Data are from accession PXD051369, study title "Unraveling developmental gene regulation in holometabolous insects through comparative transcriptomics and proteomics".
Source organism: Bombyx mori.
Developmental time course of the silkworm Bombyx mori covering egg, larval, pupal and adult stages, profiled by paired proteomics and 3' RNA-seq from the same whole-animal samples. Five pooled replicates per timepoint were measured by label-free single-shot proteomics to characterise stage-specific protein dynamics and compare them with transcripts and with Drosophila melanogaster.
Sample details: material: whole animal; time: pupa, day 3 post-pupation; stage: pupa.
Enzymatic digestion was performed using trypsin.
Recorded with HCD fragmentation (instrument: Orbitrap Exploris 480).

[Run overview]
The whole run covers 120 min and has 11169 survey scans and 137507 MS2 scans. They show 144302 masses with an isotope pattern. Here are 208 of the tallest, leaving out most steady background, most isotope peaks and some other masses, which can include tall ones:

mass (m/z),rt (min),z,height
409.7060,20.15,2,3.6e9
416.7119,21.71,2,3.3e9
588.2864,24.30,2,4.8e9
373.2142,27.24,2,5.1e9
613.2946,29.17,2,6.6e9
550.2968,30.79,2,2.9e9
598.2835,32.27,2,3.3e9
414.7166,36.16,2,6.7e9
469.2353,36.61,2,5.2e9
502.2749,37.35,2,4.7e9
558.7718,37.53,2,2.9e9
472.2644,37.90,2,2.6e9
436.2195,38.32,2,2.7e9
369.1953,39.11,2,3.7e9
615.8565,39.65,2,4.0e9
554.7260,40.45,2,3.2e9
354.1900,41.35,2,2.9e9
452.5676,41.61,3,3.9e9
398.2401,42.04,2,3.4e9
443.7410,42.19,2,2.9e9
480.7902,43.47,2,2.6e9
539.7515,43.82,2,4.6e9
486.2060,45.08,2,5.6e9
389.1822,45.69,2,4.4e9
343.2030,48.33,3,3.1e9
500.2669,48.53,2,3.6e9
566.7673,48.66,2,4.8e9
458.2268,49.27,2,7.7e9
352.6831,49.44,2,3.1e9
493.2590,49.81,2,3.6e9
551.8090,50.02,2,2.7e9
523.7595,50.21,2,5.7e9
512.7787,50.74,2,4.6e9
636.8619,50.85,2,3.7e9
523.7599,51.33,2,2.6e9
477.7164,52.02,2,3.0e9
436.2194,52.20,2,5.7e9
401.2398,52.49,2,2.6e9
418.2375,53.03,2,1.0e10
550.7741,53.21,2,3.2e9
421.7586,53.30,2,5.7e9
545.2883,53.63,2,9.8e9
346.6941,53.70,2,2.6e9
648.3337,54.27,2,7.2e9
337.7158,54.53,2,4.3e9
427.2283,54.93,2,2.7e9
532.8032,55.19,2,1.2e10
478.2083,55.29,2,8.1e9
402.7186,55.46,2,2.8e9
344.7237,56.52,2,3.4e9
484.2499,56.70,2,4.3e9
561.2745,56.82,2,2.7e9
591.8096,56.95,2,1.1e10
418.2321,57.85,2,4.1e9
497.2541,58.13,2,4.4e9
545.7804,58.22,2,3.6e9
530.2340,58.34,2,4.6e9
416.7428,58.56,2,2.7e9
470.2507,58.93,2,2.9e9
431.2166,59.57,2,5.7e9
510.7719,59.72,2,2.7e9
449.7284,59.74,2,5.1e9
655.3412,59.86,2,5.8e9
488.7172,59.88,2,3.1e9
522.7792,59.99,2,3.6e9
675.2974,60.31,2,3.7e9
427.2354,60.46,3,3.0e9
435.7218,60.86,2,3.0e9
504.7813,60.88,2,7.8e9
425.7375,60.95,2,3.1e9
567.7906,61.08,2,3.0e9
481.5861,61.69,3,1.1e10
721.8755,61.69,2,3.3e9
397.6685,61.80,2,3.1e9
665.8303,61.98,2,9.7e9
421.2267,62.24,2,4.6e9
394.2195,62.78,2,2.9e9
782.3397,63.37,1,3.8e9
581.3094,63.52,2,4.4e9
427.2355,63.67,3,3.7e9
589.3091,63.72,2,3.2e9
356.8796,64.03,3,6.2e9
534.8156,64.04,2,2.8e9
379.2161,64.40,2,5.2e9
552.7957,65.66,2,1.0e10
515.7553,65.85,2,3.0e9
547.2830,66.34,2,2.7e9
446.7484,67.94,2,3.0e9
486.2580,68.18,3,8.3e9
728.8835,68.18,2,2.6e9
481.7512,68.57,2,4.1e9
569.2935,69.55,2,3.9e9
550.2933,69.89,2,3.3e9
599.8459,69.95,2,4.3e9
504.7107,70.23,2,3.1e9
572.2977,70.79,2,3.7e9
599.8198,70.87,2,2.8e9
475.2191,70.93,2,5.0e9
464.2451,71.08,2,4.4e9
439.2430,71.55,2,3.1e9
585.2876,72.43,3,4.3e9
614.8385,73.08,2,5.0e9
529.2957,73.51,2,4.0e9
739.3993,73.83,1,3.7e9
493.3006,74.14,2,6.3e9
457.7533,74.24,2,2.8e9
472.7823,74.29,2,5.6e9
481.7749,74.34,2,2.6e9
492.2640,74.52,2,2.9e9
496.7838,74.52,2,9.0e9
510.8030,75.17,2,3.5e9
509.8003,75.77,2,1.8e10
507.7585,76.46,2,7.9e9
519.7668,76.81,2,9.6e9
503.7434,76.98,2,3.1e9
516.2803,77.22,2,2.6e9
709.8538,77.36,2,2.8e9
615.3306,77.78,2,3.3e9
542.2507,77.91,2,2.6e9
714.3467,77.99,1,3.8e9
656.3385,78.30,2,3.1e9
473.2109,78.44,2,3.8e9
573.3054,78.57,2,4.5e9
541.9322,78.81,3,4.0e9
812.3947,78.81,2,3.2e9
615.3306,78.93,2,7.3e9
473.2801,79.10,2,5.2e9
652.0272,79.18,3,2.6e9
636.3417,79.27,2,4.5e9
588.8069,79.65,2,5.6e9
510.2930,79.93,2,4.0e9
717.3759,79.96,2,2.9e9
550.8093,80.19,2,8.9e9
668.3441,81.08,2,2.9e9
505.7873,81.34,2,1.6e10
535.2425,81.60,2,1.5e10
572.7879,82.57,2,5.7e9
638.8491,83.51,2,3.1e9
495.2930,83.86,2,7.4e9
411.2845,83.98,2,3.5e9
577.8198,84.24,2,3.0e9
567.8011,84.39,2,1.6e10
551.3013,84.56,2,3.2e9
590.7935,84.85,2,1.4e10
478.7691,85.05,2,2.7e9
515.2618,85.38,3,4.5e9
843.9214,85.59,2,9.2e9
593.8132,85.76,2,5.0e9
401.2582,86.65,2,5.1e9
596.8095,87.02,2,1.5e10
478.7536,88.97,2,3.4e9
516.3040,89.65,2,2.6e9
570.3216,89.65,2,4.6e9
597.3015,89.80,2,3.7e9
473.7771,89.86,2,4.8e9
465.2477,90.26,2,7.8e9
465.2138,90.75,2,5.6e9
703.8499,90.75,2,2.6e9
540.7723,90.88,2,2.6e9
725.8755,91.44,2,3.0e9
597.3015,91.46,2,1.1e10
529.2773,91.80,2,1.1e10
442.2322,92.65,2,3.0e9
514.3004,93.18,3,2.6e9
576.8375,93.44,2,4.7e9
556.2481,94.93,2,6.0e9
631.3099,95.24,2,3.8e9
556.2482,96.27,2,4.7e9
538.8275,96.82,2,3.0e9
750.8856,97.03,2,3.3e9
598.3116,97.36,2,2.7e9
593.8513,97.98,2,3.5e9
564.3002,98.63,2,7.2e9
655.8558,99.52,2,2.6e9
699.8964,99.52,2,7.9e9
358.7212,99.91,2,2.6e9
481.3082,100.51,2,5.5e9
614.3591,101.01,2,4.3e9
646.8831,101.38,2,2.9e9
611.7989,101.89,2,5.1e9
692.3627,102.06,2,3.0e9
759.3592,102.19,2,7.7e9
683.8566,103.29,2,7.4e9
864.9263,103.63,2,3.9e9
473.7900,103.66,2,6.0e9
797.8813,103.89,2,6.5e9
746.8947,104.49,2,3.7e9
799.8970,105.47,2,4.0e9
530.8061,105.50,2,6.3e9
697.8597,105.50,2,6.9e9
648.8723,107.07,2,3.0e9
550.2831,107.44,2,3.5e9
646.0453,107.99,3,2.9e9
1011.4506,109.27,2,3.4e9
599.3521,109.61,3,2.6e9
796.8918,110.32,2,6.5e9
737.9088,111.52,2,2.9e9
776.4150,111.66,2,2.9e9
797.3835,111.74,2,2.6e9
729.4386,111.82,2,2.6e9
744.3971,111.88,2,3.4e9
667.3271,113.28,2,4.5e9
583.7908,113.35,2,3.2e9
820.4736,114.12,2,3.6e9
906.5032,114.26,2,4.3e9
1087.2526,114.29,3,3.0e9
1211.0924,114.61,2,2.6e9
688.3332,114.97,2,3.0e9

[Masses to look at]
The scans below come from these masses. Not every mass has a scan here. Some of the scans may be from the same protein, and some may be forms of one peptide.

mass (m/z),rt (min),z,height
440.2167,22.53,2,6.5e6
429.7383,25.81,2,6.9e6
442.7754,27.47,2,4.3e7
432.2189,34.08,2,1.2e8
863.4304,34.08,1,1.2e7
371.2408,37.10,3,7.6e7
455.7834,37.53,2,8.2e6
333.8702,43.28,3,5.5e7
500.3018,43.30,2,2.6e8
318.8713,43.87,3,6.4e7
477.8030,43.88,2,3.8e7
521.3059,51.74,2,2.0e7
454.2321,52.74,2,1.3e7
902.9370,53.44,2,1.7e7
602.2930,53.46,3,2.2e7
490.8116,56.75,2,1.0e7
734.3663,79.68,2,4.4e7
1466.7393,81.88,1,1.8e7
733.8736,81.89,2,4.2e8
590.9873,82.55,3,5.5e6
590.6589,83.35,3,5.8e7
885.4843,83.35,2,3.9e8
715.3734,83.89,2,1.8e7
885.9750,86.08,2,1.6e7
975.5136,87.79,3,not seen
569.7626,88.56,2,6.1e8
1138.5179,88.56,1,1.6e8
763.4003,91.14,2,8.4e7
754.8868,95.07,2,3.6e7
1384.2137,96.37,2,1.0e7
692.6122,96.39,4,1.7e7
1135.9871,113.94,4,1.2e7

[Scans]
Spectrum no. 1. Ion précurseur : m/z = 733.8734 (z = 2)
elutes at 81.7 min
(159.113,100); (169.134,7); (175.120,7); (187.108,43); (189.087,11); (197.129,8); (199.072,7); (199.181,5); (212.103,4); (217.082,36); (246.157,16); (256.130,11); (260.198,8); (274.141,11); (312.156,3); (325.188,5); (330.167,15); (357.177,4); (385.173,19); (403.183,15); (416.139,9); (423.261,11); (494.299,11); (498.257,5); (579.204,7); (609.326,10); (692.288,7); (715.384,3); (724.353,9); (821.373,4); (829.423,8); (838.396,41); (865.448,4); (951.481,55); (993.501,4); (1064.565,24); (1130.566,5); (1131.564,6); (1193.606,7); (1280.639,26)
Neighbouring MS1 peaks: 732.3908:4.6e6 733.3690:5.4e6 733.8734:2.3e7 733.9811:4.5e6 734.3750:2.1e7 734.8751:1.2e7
Labelled peaks:
y(2) 260.198
y(3) 423.261
y(4) 494.299
y(5) 609.326
y(6) 724.353
y(7) 838.396
y(8) 951.481
y(9) 1064.565
y(10) 1193.606
y(11) 1280.639
b(2) 187.108
b(3) 274.141
b(4) 403.183
y(7)-NH3 821.373
b(3)-H2O 256.130
b(4)-H2O 385.173
b(5)-H2O 498.257
a(2) 159.113
int. SE-CO 189.087
int. SE-H2O 199.072
int. SE 217.082
int. SEI-H2O 312.156
int. SEI 330.167
int. NDDA 416.139
Peptide: SVSEIINDDAYLK (99%)

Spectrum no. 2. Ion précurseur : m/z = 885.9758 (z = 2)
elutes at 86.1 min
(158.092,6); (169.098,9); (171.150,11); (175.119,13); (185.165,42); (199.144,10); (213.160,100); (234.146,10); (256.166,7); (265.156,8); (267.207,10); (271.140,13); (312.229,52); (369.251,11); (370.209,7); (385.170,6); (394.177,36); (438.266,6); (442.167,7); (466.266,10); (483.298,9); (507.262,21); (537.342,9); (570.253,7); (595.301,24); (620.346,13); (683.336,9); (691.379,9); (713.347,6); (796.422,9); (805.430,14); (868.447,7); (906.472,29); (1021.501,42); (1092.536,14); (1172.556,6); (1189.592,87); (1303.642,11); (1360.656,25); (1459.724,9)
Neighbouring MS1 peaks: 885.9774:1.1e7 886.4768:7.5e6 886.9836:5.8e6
Labelled peaks:
y(2) 234.146
y(3) 394.177
y(4) 507.262
y(5) 620.346
y(6) 691.379
y(7) 805.430
y(8) 906.472
y(9) 1021.501
y(10) 1092.536
y(11) 1189.592
y(11)++ 595.301
y(12) 1303.642
y(13) 1360.656
y(14) 1459.724
b(2) 213.160
b(3) 312.229
y(11)-NH3 1172.556
a(2) 185.165
int. PA 169.098
int. VV-CO 171.150
int. VV 199.144
int. VVG 256.166
int. VGN 271.140
int. LVVG 369.251
int. VVGN 370.209
int. PAN(+0.98)TNA 570.253
Peptide: VLVVGNPAN(+0.98)TNALIC(+57.02)SK (99%)

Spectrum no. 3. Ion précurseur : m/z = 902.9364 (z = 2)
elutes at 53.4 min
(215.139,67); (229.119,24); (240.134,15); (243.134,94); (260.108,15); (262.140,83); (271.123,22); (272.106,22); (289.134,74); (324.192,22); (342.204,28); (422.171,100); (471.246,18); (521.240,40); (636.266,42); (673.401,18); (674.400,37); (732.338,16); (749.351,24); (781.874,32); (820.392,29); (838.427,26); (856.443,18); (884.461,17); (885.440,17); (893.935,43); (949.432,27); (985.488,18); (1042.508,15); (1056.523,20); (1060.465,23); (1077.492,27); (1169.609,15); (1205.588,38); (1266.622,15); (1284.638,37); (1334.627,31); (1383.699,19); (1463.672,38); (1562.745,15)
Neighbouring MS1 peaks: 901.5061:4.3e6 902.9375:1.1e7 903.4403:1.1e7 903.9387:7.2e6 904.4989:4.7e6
Labelled peaks:
y(2) 262.140
y(3) 422.171
y(4) 521.240
y(5) 636.266
y(6) 749.351
y(7) 820.392
y(8) 949.432
y(9) 1077.492
y(10) 1205.588
y(11) 1334.627
y(12) 1463.672
y(12)++ 732.338
y(13) 1562.745
y(13)++ 781.874
b(2) 243.134
b(3) 342.204
b(4) 471.246
b(7) 856.443
b(8) 985.488
b(9) 1056.523
b(10) 1169.609
b(11) 1284.638
b(12) 1383.699
y(9)-NH3 1060.465
b(3)-H2O 324.192
b(11)-H2O 1266.622
a(2) 215.139
precursor-H2O++ 893.935
int. VE 229.119
int. VC(+57.02) 260.108
int. C(+57.02)K 289.134
Peptide: ELVEEKQEALDVC(+57.02)KD (99%)

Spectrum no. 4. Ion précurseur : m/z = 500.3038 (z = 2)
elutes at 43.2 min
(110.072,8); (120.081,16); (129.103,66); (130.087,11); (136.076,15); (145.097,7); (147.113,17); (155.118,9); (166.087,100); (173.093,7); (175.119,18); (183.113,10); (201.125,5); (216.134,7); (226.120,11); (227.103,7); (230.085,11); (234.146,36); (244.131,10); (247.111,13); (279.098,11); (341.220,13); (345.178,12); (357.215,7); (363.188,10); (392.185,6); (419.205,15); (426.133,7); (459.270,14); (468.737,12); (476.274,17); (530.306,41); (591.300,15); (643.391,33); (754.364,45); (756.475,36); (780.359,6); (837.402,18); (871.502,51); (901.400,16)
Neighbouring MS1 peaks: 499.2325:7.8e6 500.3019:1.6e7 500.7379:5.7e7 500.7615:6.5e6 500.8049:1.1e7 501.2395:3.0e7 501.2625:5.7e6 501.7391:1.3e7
Labelled peaks:
y(1) 175.119
y(4) 459.270
y(5) 530.306
y(6) 643.391
y(7) 756.475
y(8) 871.502
b(2) 244.131
b(3) 357.215
b(2)-H2O 226.120
b(2)-NH3 227.103
a(2) 216.134
Peptide: KDLLAANVR (99%)
Apparently also in the isolation window: VM(+15.99)YDLESK (2+, m/z 500.74): y(1) 147.113, y(2) 234.146, b(2) 247.111, y(3) 363.188, y(4) 476.274, y(5) 591.300, y(6) 754.364, y(7) 901.400

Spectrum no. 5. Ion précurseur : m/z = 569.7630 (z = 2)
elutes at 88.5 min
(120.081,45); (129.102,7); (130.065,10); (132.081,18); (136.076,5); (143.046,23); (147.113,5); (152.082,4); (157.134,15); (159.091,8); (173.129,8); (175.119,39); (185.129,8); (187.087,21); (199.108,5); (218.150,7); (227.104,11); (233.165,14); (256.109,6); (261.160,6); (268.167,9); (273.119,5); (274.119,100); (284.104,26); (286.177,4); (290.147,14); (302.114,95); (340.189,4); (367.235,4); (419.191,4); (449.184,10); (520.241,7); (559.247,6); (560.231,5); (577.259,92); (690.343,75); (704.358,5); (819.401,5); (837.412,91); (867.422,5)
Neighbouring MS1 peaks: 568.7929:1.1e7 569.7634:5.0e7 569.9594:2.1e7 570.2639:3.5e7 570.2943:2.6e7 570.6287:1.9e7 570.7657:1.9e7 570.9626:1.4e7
Labelled peaks:
y(1) 175.119
y(2) 290.147
y(3) 419.191
y(4) 520.241
y(5) 577.259
y(6) 690.343
y(7) 837.412
b(2) 302.114
b(3) 449.184
y(2)-NH3 273.119
y(5)-H2O 559.247
y(5)-NH3 560.231
y(7)-H2O 819.401
b(2)-H2O 284.104
a(2) 274.119
int. FL-CO 233.165
int. FL 261.160
imm(F) 120.081
imm(W) 159.091
Peptide: DWFLGTEDR (99%)

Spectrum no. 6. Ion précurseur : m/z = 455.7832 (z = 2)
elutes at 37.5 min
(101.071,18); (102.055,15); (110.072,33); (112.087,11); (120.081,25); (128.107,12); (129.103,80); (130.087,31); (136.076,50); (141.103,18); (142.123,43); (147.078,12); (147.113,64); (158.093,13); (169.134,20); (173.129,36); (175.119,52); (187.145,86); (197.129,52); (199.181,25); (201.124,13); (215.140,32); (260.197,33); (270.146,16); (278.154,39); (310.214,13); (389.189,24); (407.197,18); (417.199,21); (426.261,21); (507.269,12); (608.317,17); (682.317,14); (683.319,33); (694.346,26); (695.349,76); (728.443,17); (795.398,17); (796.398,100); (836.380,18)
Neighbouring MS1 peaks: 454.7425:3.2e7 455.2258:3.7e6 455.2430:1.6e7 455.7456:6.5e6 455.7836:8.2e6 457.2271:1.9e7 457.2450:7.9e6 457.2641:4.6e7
Labelled peaks:
y(1) 175.119
y(8) 728.443
y(1)-NH3 158.093
imm(R-NH3) 112.087
Peptide: (+26.02)-RGAAVIAAR (35%)

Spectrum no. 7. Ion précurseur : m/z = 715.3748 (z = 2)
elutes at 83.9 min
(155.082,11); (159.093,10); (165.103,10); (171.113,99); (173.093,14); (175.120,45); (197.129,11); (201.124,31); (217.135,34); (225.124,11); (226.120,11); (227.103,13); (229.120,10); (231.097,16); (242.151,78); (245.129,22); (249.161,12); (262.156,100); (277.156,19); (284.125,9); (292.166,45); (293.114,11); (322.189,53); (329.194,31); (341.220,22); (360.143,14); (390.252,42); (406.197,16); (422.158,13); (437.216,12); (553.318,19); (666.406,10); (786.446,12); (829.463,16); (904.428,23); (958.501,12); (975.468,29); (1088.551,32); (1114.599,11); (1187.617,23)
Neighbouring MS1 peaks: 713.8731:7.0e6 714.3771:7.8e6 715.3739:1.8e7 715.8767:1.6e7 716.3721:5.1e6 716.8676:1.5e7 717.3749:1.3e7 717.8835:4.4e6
Labelled peaks: no assignments
Peptide: not identified
A peptide near this m/z would explain some peaks: IQVLAFNAAGDGPR (2+, m/z 714.88): y(1) 175.120, b(2) 242.151, y(3) 329.194, b(3) 341.220, b(7) 786.446, y(9) 904.428, y(10) 975.468, y(11) 1088.551, y(12) 1187.617

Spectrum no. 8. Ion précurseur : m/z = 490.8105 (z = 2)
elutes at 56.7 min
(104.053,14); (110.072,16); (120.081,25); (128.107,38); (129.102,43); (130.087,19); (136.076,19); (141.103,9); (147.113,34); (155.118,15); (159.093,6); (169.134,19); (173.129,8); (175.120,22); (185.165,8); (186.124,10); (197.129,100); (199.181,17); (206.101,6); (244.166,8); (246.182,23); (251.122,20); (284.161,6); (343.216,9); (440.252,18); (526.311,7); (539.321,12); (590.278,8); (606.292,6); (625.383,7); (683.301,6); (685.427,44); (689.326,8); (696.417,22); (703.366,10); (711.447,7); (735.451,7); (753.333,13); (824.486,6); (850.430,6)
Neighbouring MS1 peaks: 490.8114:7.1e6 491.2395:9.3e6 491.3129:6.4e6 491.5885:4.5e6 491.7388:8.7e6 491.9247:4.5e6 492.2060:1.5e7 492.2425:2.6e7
Labelled peaks:
y(1) 147.113
y(2) 246.182
y(6) 685.427
y(6)++ 343.216
b(2) 197.129
y(1)-H2O 129.102
y(1)-NH3 130.087
y(8)-NH3 824.486
a(2) 169.134
int. PVKD 440.252
int. PVKDV 539.321
Peptide: (+26.02)-IGVPVKDVK (85%)

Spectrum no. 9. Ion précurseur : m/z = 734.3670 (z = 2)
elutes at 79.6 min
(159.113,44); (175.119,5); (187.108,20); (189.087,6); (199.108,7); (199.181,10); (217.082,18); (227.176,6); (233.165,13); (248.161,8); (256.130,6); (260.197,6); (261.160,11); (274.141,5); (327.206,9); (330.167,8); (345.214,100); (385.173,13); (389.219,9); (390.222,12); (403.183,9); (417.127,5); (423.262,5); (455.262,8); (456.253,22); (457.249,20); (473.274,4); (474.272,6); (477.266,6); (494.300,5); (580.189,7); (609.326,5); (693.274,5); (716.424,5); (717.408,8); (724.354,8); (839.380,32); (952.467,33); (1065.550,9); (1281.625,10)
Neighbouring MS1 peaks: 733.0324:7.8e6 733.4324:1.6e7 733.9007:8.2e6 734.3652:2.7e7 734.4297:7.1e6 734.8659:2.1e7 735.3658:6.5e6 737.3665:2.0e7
Against scan 1, this peptide measures about 0.99 Da heavier. Shared peaks include scan 1's b(2), b(3), b(4), y(2), y(3), y(4), y(5) and y(6). Moved by the same mass: that scan's y(7) to 839.380, y(8) to 952.467, y(9) to 1065.550, y(11) to 1281.625.
Labelled peaks:
y(2) 260.197
y(3) 423.262
y(4) 494.300
y(5) 609.326
y(6) 724.354
y(7) 839.380
y(8) 952.467
y(9) 1065.550
y(11) 1281.625
b(2) 187.108
b(3) 274.141
b(4) 403.183
b(3)-H2O 256.130
b(4)-H2O 385.173
a(2) 159.113
int. SE-CO 189.087
int. II-CO 199.181
int. SE 217.082
int. II 227.176
int. SEI 330.167
int. N(+0.98)DDA 417.127
Peptide: SVSEIIN(+0.98)DDAYLK (99%)

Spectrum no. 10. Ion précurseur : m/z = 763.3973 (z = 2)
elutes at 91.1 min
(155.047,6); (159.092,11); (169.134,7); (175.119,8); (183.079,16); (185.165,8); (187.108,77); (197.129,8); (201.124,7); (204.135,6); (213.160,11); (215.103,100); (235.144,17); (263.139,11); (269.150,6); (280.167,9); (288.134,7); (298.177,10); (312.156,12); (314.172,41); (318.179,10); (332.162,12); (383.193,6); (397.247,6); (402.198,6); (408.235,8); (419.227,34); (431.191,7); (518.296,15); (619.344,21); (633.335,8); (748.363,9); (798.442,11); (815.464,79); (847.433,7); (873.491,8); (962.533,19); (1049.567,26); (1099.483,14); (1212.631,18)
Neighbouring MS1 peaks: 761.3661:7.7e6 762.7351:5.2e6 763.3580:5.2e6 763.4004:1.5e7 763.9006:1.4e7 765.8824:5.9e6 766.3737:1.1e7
Labelled peaks:
y(2) 204.135
y(3) 318.179
y(4) 419.227
y(5) 518.296
y(6) 619.344
y(8) 815.464
y(8)++ 408.235
y(9) 962.533
y(10) 1049.567
y(11) 1212.631
b(2) 215.103
b(3) 314.172
y(4)-NH3 402.198
y(8)-NH3 798.442
a(2) 187.108
int. PV-CO 169.134
int. PV 197.129
int. VT 201.124
int. VY-CO 235.144
int. VY 263.139
int. PVT-H2O 280.167
int. PVT 298.177
int. SFP 332.162
int. PVTV 397.247
Peptide: DVVYSFPVTVTNGK (99%)

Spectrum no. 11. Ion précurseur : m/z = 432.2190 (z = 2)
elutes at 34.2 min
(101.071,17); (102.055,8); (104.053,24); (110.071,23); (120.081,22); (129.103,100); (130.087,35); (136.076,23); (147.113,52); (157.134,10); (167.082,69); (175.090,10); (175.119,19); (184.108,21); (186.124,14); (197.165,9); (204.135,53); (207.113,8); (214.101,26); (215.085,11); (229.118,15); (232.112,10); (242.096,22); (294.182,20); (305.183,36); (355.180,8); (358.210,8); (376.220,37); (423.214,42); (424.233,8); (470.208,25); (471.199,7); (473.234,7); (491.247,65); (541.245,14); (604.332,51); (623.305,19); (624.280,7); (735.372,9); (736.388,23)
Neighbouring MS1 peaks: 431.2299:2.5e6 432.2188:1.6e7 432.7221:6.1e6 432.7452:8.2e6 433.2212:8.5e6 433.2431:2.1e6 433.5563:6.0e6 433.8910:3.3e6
Labelled peaks:
y(1) 147.113
y(2) 204.135
y(3) 305.183
y(4) 376.220
y(5) 491.247
y(6) 604.332
y(7) 735.372
y(1)-H2O 129.103
y(1)-NH3 130.087
y(2)-H2O 186.124
y(4)-H2O 358.210
y(5)-H2O 473.234
b(2)-H2O 242.096
b(3)-H2O 355.180
b(4)-H2O 470.208
b(5)-H2O 541.245
a(1) 101.071
a(2) 232.112
precursor-H2O++ 423.214
int. LD 229.118
imm(M) 104.053
Peptide: QMLDATGK (99%)

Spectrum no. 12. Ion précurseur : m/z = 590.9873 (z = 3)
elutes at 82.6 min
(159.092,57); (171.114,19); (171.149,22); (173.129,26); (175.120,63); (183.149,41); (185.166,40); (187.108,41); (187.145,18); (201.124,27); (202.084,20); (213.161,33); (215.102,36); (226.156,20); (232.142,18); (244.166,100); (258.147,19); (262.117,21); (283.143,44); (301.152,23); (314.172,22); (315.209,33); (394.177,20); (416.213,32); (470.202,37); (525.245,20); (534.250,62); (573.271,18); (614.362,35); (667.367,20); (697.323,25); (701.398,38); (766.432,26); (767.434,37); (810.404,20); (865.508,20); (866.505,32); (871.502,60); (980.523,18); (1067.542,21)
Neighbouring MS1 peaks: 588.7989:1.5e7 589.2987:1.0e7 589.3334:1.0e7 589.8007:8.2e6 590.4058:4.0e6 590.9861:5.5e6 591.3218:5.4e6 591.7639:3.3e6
Labelled peaks: no assignments
Peptide: unassigned

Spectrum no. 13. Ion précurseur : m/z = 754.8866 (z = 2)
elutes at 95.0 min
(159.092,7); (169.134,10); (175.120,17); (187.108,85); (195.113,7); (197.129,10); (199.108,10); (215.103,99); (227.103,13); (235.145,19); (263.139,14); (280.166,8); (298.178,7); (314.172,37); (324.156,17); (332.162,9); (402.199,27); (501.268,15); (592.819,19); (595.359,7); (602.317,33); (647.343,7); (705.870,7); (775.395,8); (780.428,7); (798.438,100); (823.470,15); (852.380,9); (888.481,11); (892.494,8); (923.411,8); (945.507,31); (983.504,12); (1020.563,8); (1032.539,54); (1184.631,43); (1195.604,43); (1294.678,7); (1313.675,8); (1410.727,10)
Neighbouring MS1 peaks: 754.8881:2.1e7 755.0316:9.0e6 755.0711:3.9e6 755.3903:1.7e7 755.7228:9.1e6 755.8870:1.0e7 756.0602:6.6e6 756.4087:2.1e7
Against scan 10, this peptide measures about 17.02 Da lighter. Shared peaks include scan 10's b(2) and b(3). Shifted by that mass: that scan's y(4) to 402.199, y(5) to 501.268, y(6) to 602.317, y(8) to 798.438, y(9) to 945.507.
Labelled peaks:
y(4) 402.199
y(5) 501.268
y(6) 602.317
y(8) 798.438
y(9) 945.507
y(10) 1032.539
y(11) 1195.604
y(12) 1294.678
b(2) 215.103
b(3) 314.172
y(8)-H2O 780.428
a(2) 187.108
int. PV-CO 169.134
int. PV 197.129
int. VY-CO 235.145
int. VY 263.139
int. PVT-H2O 280.166
int. PVT 298.178
int. SFP 332.162
Peptide: DVVYSFPVTVTN(-17.03)GK (65%)

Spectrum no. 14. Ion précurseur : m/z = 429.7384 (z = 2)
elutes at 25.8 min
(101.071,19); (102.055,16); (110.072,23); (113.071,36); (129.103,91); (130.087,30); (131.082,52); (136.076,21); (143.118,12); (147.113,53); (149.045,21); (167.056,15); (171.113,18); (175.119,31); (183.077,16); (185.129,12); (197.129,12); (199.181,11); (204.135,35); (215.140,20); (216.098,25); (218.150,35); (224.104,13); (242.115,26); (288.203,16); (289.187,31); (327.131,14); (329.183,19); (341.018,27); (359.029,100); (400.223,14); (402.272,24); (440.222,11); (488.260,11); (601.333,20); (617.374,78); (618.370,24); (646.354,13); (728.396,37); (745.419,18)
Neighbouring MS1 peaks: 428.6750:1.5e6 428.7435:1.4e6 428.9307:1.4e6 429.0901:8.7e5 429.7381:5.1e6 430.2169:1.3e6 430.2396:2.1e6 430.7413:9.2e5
Labelled peaks:
y(1) 147.113
y(2) 218.150
y(3) 289.187
y(4) 402.272
y(7) 745.419
b(2) 242.115
y(1)-H2O 129.103
y(1)-NH3 130.087
y(7)-NH3 728.396
b(2)-H2O 224.104
int. SQL 329.183
int. SQLA 400.223
imm(Q) 101.071
Peptide: (+42.01)-AQSQLAAK (90%)

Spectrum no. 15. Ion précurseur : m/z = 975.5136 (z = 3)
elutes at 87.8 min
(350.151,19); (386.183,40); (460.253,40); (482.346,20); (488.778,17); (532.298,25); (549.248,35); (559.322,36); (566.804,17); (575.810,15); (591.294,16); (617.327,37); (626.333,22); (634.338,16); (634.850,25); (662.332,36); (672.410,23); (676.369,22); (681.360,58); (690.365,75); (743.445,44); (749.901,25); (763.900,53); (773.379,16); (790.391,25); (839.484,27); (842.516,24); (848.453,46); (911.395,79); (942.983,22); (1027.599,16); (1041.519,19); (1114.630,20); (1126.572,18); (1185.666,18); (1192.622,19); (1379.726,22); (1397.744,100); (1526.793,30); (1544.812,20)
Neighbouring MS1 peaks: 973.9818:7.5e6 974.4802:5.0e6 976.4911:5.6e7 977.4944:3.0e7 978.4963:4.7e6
Labelled peaks:
y(5) 460.253
y(6) 559.322
y(7) 672.410
y(8) 743.445
y(9) 842.516
y(11) 1027.599
y(12) 1114.630
y(13) 1185.666
y(15) 1397.744
y(16) 1544.812
b(4) 482.346
b(7) 839.484
b(8)++ 488.778
b(9)++ 532.298
b(10)++ 575.810
b(11)++ 626.333
b(12) 1379.726
b(12)++ 690.365
b(13) 1526.793
b(13)++ 763.900
b(19)++ 1041.519
b(21)++ 1126.572
b(10)-H2O++ 566.804
b(11)-H2O++ 617.327
b(12)-H2O++ 681.360
Peptide: RVIIWGNHSSTQFPDASNAVAIVGGAQK via the M+1 peak (99%)

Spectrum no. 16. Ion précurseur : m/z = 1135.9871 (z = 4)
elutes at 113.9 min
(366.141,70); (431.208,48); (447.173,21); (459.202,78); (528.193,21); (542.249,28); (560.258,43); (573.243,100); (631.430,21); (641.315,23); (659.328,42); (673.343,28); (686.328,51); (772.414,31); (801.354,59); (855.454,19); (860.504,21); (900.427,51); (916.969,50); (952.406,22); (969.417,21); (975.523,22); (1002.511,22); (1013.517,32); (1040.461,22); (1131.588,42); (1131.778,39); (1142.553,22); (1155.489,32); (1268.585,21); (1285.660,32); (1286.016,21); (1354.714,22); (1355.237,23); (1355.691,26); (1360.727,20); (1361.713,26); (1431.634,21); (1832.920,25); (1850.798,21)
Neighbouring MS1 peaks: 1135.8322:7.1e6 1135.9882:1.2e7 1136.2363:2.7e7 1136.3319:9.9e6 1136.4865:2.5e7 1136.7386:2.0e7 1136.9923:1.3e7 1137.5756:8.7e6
Labelled peaks: no assignments
Peptide: none found

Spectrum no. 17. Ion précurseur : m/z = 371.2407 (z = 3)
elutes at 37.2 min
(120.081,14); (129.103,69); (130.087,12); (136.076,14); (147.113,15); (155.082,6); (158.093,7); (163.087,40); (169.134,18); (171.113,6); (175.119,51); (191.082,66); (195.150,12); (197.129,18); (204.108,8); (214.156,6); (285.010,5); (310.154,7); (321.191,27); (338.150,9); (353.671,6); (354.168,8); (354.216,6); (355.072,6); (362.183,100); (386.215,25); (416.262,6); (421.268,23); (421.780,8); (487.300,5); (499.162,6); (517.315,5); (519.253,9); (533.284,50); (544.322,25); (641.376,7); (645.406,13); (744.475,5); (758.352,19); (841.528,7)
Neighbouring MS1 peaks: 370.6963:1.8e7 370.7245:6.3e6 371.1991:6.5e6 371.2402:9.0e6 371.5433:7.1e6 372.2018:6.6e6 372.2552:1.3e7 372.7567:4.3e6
Labelled peaks:
y(1) 175.119
y(4) 517.315
y(5) 645.406
y(6) 744.475
y(7) 841.528
y(7)++ 421.268
b(2) 171.113
y(1)-NH3 158.093
Peptide: IGVPVKDVKR via the M+1 peak (99%)

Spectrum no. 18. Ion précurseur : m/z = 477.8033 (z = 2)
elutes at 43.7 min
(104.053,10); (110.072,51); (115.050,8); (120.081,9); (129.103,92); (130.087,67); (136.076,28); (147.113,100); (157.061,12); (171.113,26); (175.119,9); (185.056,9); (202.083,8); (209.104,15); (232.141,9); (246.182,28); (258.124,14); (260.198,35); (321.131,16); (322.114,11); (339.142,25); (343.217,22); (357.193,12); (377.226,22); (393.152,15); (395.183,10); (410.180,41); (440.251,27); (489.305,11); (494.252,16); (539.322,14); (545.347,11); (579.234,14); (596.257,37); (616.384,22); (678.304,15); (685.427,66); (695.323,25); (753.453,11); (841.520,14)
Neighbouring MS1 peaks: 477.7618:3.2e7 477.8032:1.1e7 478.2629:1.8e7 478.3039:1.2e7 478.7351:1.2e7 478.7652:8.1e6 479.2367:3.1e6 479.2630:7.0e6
Compared with scan 8, this peptide measures about 26.01 Da lighter. Recurring here: that scan's y(1), y(2), y(6) and y(6)++. Shifted by that mass: scan 8's b(2) to 171.113.
Labelled peaks:
y(1) 147.113
y(2) 246.182
y(4) 489.305
y(6) 685.427
y(6)++ 343.217
y(8) 841.520
b(2) 171.113
y(1)-H2O 129.103
y(1)-NH3 130.087
int. PVKD 440.251
int. PVKDV 539.322
Peptide: IGVPVKDVK (99%)

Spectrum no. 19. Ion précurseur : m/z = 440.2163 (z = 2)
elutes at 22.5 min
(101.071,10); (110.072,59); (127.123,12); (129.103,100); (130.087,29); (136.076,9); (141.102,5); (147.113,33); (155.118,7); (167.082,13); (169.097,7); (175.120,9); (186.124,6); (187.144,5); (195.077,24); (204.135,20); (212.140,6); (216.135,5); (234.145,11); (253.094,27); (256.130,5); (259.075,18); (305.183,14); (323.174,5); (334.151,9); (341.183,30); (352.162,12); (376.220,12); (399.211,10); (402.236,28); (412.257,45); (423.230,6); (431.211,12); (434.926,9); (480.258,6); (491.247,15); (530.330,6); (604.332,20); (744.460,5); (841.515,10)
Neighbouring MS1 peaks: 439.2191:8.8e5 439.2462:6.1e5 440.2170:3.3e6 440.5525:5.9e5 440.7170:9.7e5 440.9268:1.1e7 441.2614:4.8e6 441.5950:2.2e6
Relative to scan 11, the neutral mass is about 15.99 Da heavier. The peaks in common include scan 11's y(1), y(2), y(3), y(4), y(5) and y(6).
Labelled peaks:
y(1) 147.113
y(2) 204.135
y(3) 305.183
y(4) 376.220
y(5) 491.247
y(6) 604.332
y(1)-H2O 129.103
y(1)-NH3 130.087
y(2)-H2O 186.124
b(2)-NH3 259.075
a(1) 101.071
precursor-H2O++ 431.211
Peptide: QM(+15.99)LDATGK (99%)
Apparently also in the isolation window: HDVKPTLKPASK (3+, m/z 440.93): y(2) 234.145, b(2) 253.094, b(3) 352.162, y(4) 402.236, b(4) 480.258, y(5) 530.330, y(7) 744.460, y(8) 841.515

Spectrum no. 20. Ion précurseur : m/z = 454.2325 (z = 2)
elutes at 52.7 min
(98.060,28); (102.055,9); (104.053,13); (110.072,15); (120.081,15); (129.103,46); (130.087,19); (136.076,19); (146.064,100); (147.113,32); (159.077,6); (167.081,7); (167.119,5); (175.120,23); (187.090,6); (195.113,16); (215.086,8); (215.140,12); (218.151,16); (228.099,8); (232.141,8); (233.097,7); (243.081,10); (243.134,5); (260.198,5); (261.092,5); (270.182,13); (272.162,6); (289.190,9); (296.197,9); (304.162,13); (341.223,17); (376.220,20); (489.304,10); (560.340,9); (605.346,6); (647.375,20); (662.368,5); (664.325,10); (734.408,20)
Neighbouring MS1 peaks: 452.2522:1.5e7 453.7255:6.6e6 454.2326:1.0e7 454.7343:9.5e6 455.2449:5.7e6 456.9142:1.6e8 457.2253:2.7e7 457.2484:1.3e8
Labelled peaks:
y(1) 147.113
y(2) 218.151
y(3) 289.190
y(4) 376.220
y(5) 489.304
y(6) 560.340
y(7) 647.375
y(8) 734.408
b(2) 261.092
y(1)-H2O 129.103
y(1)-NH3 130.087
y(3)-NH3 272.162
b(2)-H2O 243.081
a(1) 146.064
a(2) 233.097
int. SA 159.077
imm(M) 104.053
Peptide: (+42.01)-MSSALSAAK (85%)

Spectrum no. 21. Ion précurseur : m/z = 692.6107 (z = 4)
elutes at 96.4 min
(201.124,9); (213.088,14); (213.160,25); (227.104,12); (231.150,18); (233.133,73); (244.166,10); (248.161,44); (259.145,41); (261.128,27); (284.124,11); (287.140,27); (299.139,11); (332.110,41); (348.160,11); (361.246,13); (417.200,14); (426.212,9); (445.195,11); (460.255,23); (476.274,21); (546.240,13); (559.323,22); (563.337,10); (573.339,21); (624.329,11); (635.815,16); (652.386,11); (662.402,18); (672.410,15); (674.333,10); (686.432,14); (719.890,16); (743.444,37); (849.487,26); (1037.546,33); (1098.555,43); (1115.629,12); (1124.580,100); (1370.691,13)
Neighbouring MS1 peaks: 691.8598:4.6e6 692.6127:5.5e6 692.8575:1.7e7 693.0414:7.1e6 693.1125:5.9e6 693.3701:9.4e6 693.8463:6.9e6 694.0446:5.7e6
Labelled peaks:
y(5) 460.255
y(6) 559.323
y(7) 672.410
y(8) 743.444
b(2) 213.160
b(12) 1370.691
Peptide: VIIWGNHSSTQFPDASNAVAIVGGAQK (60%)
Apparently also in the isolation window: M(+15.99)ISGMYLGELVR (2+, m/z 692.86): b(2) 261.128, b(3) 348.160, y(5) 573.339, y(7) 849.487, y(9) 1037.546, y(10) 1124.580

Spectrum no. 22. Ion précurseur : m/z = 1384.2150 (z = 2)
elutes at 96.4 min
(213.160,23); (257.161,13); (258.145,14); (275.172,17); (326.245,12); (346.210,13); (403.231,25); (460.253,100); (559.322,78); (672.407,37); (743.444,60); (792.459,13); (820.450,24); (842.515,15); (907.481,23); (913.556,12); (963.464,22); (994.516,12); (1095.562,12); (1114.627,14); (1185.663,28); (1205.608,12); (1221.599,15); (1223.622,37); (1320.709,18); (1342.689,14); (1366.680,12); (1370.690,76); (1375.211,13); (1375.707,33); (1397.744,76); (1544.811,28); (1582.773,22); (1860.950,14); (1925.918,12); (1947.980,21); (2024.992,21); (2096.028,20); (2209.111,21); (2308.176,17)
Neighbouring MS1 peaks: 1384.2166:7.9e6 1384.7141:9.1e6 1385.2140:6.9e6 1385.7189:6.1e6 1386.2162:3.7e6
Labelled peaks:
y(2) 275.172
y(3) 346.210
y(4) 403.231
y(5) 460.253
y(6) 559.322
y(7) 672.407
y(8) 743.444
y(9) 842.515
y(10) 913.556
y(12) 1114.627
y(13) 1185.663
y(15) 1397.744
y(16) 1544.811
y(19) 1860.950
y(20) 1947.980
y(24)++ 1221.599
b(2) 213.160
b(3) 326.245
b(7) 820.450
b(8) 907.481
b(9) 994.516
b(10) 1095.562
b(11) 1223.622
b(12) 1370.690
b(14) 1582.773
b(18) 1925.918
b(18)++ 963.464
b(19) 2024.992
b(20) 2096.028
b(21) 2209.111
b(22) 2308.176
y(2)-H2O 257.161
y(2)-NH3 258.145
b(11)-H2O 1205.608
a(7) 792.459
a(12) 1342.689
precursor-H2O++ 1375.211
precursor-NH3++ 1375.707
Peptide: VIIWGNHSSTQFPDASNAVAIVGGAQK (99%)

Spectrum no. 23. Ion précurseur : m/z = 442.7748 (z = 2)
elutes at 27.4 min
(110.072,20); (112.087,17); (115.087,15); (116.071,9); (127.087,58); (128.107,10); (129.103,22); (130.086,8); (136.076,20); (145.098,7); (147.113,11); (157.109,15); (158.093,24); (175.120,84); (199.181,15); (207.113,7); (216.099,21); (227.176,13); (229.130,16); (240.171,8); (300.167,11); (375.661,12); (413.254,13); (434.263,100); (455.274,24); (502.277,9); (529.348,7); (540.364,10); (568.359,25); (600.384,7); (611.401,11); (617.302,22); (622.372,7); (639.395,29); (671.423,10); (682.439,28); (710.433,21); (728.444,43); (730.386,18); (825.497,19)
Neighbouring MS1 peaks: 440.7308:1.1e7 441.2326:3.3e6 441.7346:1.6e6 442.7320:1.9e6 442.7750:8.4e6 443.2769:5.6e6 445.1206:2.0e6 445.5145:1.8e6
Labelled peaks:
y(1) 175.120
y(5) 529.348
y(6) 600.384
y(7) 671.423
y(8) 728.444
b(5) 455.274
b(6) 568.359
b(7) 639.395
b(8) 710.433
y(1)-H2O 157.109
y(1)-NH3 158.093
y(2)-NH3 229.130
y(3)-NH3 300.167
y(4)-NH3 413.254
b(7)-NH3 622.372
a(6) 540.364
a(7) 611.401
a(8) 682.439
precursor-NH3++ 434.263
imm(R-NH3) 112.087
Peptide: RGAAVIAAR (99%)

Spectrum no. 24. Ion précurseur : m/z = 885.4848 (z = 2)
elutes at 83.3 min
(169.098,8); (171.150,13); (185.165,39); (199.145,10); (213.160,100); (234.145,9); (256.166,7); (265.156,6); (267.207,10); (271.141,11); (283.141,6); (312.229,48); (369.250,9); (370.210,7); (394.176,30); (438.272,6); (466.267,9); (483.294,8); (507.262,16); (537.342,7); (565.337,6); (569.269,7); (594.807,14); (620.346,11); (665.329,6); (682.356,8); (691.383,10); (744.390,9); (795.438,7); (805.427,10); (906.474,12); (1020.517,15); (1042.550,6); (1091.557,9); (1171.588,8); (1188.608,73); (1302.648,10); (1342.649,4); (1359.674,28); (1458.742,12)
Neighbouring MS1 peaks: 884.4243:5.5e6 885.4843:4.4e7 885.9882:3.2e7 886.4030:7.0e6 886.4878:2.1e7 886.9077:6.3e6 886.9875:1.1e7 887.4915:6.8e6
Compared with scan 2, this peptide measures about 0.98 Da lighter. The peaks in common include that scan's b(3), y(2), y(3), y(4), y(5), y(6), y(7) and y(8). Moved by the same mass, divided by the ion's charge: scan 2's y(9) to 1020.517, y(10) to 1091.557, y(11) to 1188.608, y(11)++ to 594.807, y(12) to 1302.648.
Labelled peaks:
y(2) 234.145
y(3) 394.176
y(4) 507.262
y(5) 620.346
y(6) 691.383
y(7) 805.427
y(8) 906.474
y(9) 1020.517
y(10) 1091.557
y(11) 1188.608
y(11)++ 594.807
y(12) 1302.648
y(13) 1359.674
y(14) 1458.742
b(2) 213.160
b(3) 312.229
y(11)-NH3 1171.588
y(13)-NH3 1342.649
b(6)-NH3 565.337
a(2) 185.165
int. PA 169.098
int. VV-CO 171.150
int. VV 199.145
int. VVG 256.166
int. VGN 271.141
int. NPA 283.141
int. LVVG 369.250
int. VVGN 370.210
int. PANTNA 569.269
Peptide: VLVVGNPANTNALIC(+57.02)SK (99%)

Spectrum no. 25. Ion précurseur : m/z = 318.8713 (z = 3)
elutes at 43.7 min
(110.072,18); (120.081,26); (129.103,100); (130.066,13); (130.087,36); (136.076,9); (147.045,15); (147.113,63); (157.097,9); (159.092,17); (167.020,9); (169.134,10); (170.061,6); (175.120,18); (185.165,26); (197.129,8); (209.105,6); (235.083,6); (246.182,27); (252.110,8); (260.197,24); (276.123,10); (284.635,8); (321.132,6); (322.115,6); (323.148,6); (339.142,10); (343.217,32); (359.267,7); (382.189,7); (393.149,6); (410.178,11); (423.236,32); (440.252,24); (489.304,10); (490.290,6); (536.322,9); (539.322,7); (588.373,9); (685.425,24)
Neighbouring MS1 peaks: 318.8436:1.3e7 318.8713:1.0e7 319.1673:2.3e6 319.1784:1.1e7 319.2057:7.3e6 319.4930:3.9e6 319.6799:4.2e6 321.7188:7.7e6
The same neutral mass as scan 18, at another charge and at about the same time. The peaks in common include that scan's y(1), y(2), y(4), y(6) and y(6)++.
Labelled peaks:
y(1) 147.113
y(2) 246.182
y(4) 489.304
y(5) 588.373
y(6) 685.425
y(6)++ 343.217
y(1)-H2O 129.103
y(1)-NH3 130.087
int. PVKD 440.252
int. PVKDV 539.322
Peptide: IGVPVKDVK (99%)

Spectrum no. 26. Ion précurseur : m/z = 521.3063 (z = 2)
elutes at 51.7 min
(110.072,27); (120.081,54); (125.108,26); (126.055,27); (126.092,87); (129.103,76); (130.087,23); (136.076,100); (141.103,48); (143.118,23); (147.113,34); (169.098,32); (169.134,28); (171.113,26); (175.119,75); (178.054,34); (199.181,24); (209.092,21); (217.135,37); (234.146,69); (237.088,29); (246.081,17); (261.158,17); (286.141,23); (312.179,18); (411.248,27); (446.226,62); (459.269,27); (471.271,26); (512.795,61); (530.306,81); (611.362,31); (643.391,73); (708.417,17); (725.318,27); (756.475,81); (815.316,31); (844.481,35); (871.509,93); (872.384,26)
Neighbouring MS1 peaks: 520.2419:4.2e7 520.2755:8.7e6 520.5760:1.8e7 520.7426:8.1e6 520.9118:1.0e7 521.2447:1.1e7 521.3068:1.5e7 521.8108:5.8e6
Compared with scan 4, the neutral mass is about 42.00 Da heavier. The peaks in common include that scan's y(1), y(4), y(5), y(6), y(7) and y(8). Shifted by that mass: that scan's b(2) to 286.141.
Labelled peaks:
y(1) 175.119
y(4) 459.269
y(5) 530.306
y(6) 643.391
y(7) 756.475
y(8) 871.509
b(1) 171.113
b(2) 286.141
a(1) 143.118
precursor-NH3++ 512.795
Peptide: (+42.01)-KDLLAANVR (90%)

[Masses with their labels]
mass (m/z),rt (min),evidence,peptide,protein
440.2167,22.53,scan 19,QM(+15.99)LDATGK,Malate dehydrogenase (A0A8R2C7F7)
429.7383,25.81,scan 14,(+42.01)-AQSQLAAK,Malate dehydrogenase (A0A8R2C7F7)
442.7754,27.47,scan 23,RGAAVIAAR,Malate dehydrogenase (A0A8R2C7F7)
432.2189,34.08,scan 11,QMLDATGK,Malate dehydrogenase (A0A8R2C7F7)
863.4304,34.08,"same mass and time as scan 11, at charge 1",QMLDATGK,Malate dehydrogenase (A0A8R2C7F7)
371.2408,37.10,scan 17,IGVPVKDVKR via the M+1 peak,Malate dehydrogenase (A0A8R2C7F7)
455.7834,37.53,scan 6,(+26.02)-RGAAVIAAR (only a guess),"Malate dehydrogenase (A0A8R2C7F7), if the peptide is right"
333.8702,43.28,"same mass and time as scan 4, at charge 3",KDLLAANVR,Malate dehydrogenase (A0A8R2C7F7)
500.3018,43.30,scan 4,KDLLAANVR,Malate dehydrogenase (A0A8R2C7F7)
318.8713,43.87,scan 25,IGVPVKDVK,Malate dehydrogenase (A0A8R2C7F7)
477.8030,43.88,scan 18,IGVPVKDVK,Malate dehydrogenase (A0A8R2C7F7)
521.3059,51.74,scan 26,(+42.01)-KDLLAANVR,Malate dehydrogenase (A0A8R2C7F7)
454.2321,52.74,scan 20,(+42.01)-MSSALSAAK,Malate dehydrogenase (A0A8R2C7F7)
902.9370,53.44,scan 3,ELVEEKQEALDVC(+57.02)KD,Malate dehydrogenase (A0A8R2C7F7)
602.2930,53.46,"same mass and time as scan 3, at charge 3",ELVEEKQEALDVC(+57.02)KD,Malate dehydrogenase (A0A8R2C7F7)
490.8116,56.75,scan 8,(+26.02)-IGVPVKDVK,Malate dehydrogenase (A0A8R2C7F7)
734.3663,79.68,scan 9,SVSEIIN(+0.98)DDAYLK,Malate dehydrogenase (A0A8R2C7F7)
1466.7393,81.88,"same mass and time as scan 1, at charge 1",SVSEIINDDAYLK,Malate dehydrogenase (A0A8R2C7F7)
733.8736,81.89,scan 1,SVSEIINDDAYLK,Malate dehydrogenase (A0A8R2C7F7)
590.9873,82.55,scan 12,unlabelled,-
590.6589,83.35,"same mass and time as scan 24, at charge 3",VLVVGNPANTNALIC(+57.02)SK,Malate dehydrogenase (A0A8R2C7F7)
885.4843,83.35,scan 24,VLVVGNPANTNALIC(+57.02)SK,Malate dehydrogenase (A0A8R2C7F7)
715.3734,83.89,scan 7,unlabelled,-
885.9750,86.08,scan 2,VLVVGNPAN(+0.98)TNALIC(+57.02)SK,Malate dehydrogenase (A0A8R2C7F7)
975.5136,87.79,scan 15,RVIIWGNHSSTQFPDASNAVAIVGGAQK via the M+1 peak,Malate dehydrogenase (A0A8R2C7F7)
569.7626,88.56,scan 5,DWFLGTEDR,Malate dehydrogenase (A0A8R2C7F7)
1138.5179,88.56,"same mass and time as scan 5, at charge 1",DWFLGTEDR,Malate dehydrogenase (A0A8R2C7F7)
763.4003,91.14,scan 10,DVVYSFPVTVTNGK,Malate dehydrogenase (A0A8R2C7F7)
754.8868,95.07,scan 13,DVVYSFPVTVTN(-17.03)GK (uncertain),"Malate dehydrogenase (A0A8R2C7F7), if the peptide is right"
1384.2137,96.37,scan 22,VIIWGNHSSTQFPDASNAVAIVGGAQK,Malate dehydrogenase (A0A8R2C7F7)
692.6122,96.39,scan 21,VIIWGNHSSTQFPDASNAVAIVGGAQK (uncertain),"Malate dehydrogenase (A0A8R2C7F7), if the peptide is right"
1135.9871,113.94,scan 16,unlabelled,-

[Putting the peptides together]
- Scans 1, 2, 3, 4, 5, 8, 9, 10, 11, 14, 15, 17, 18, 19, 20, 22, 23, 24, 25 and 26: 14 peptides of Malate dehydrogenase (692952, A0A8R2C7F7). These scans cover residues 122-130, 149-165, 186-243, 253-261, 263-271, 279-287, 304-317 and 332-354 of its 354 residues. Scans 6, 13 and 21 may belong here too.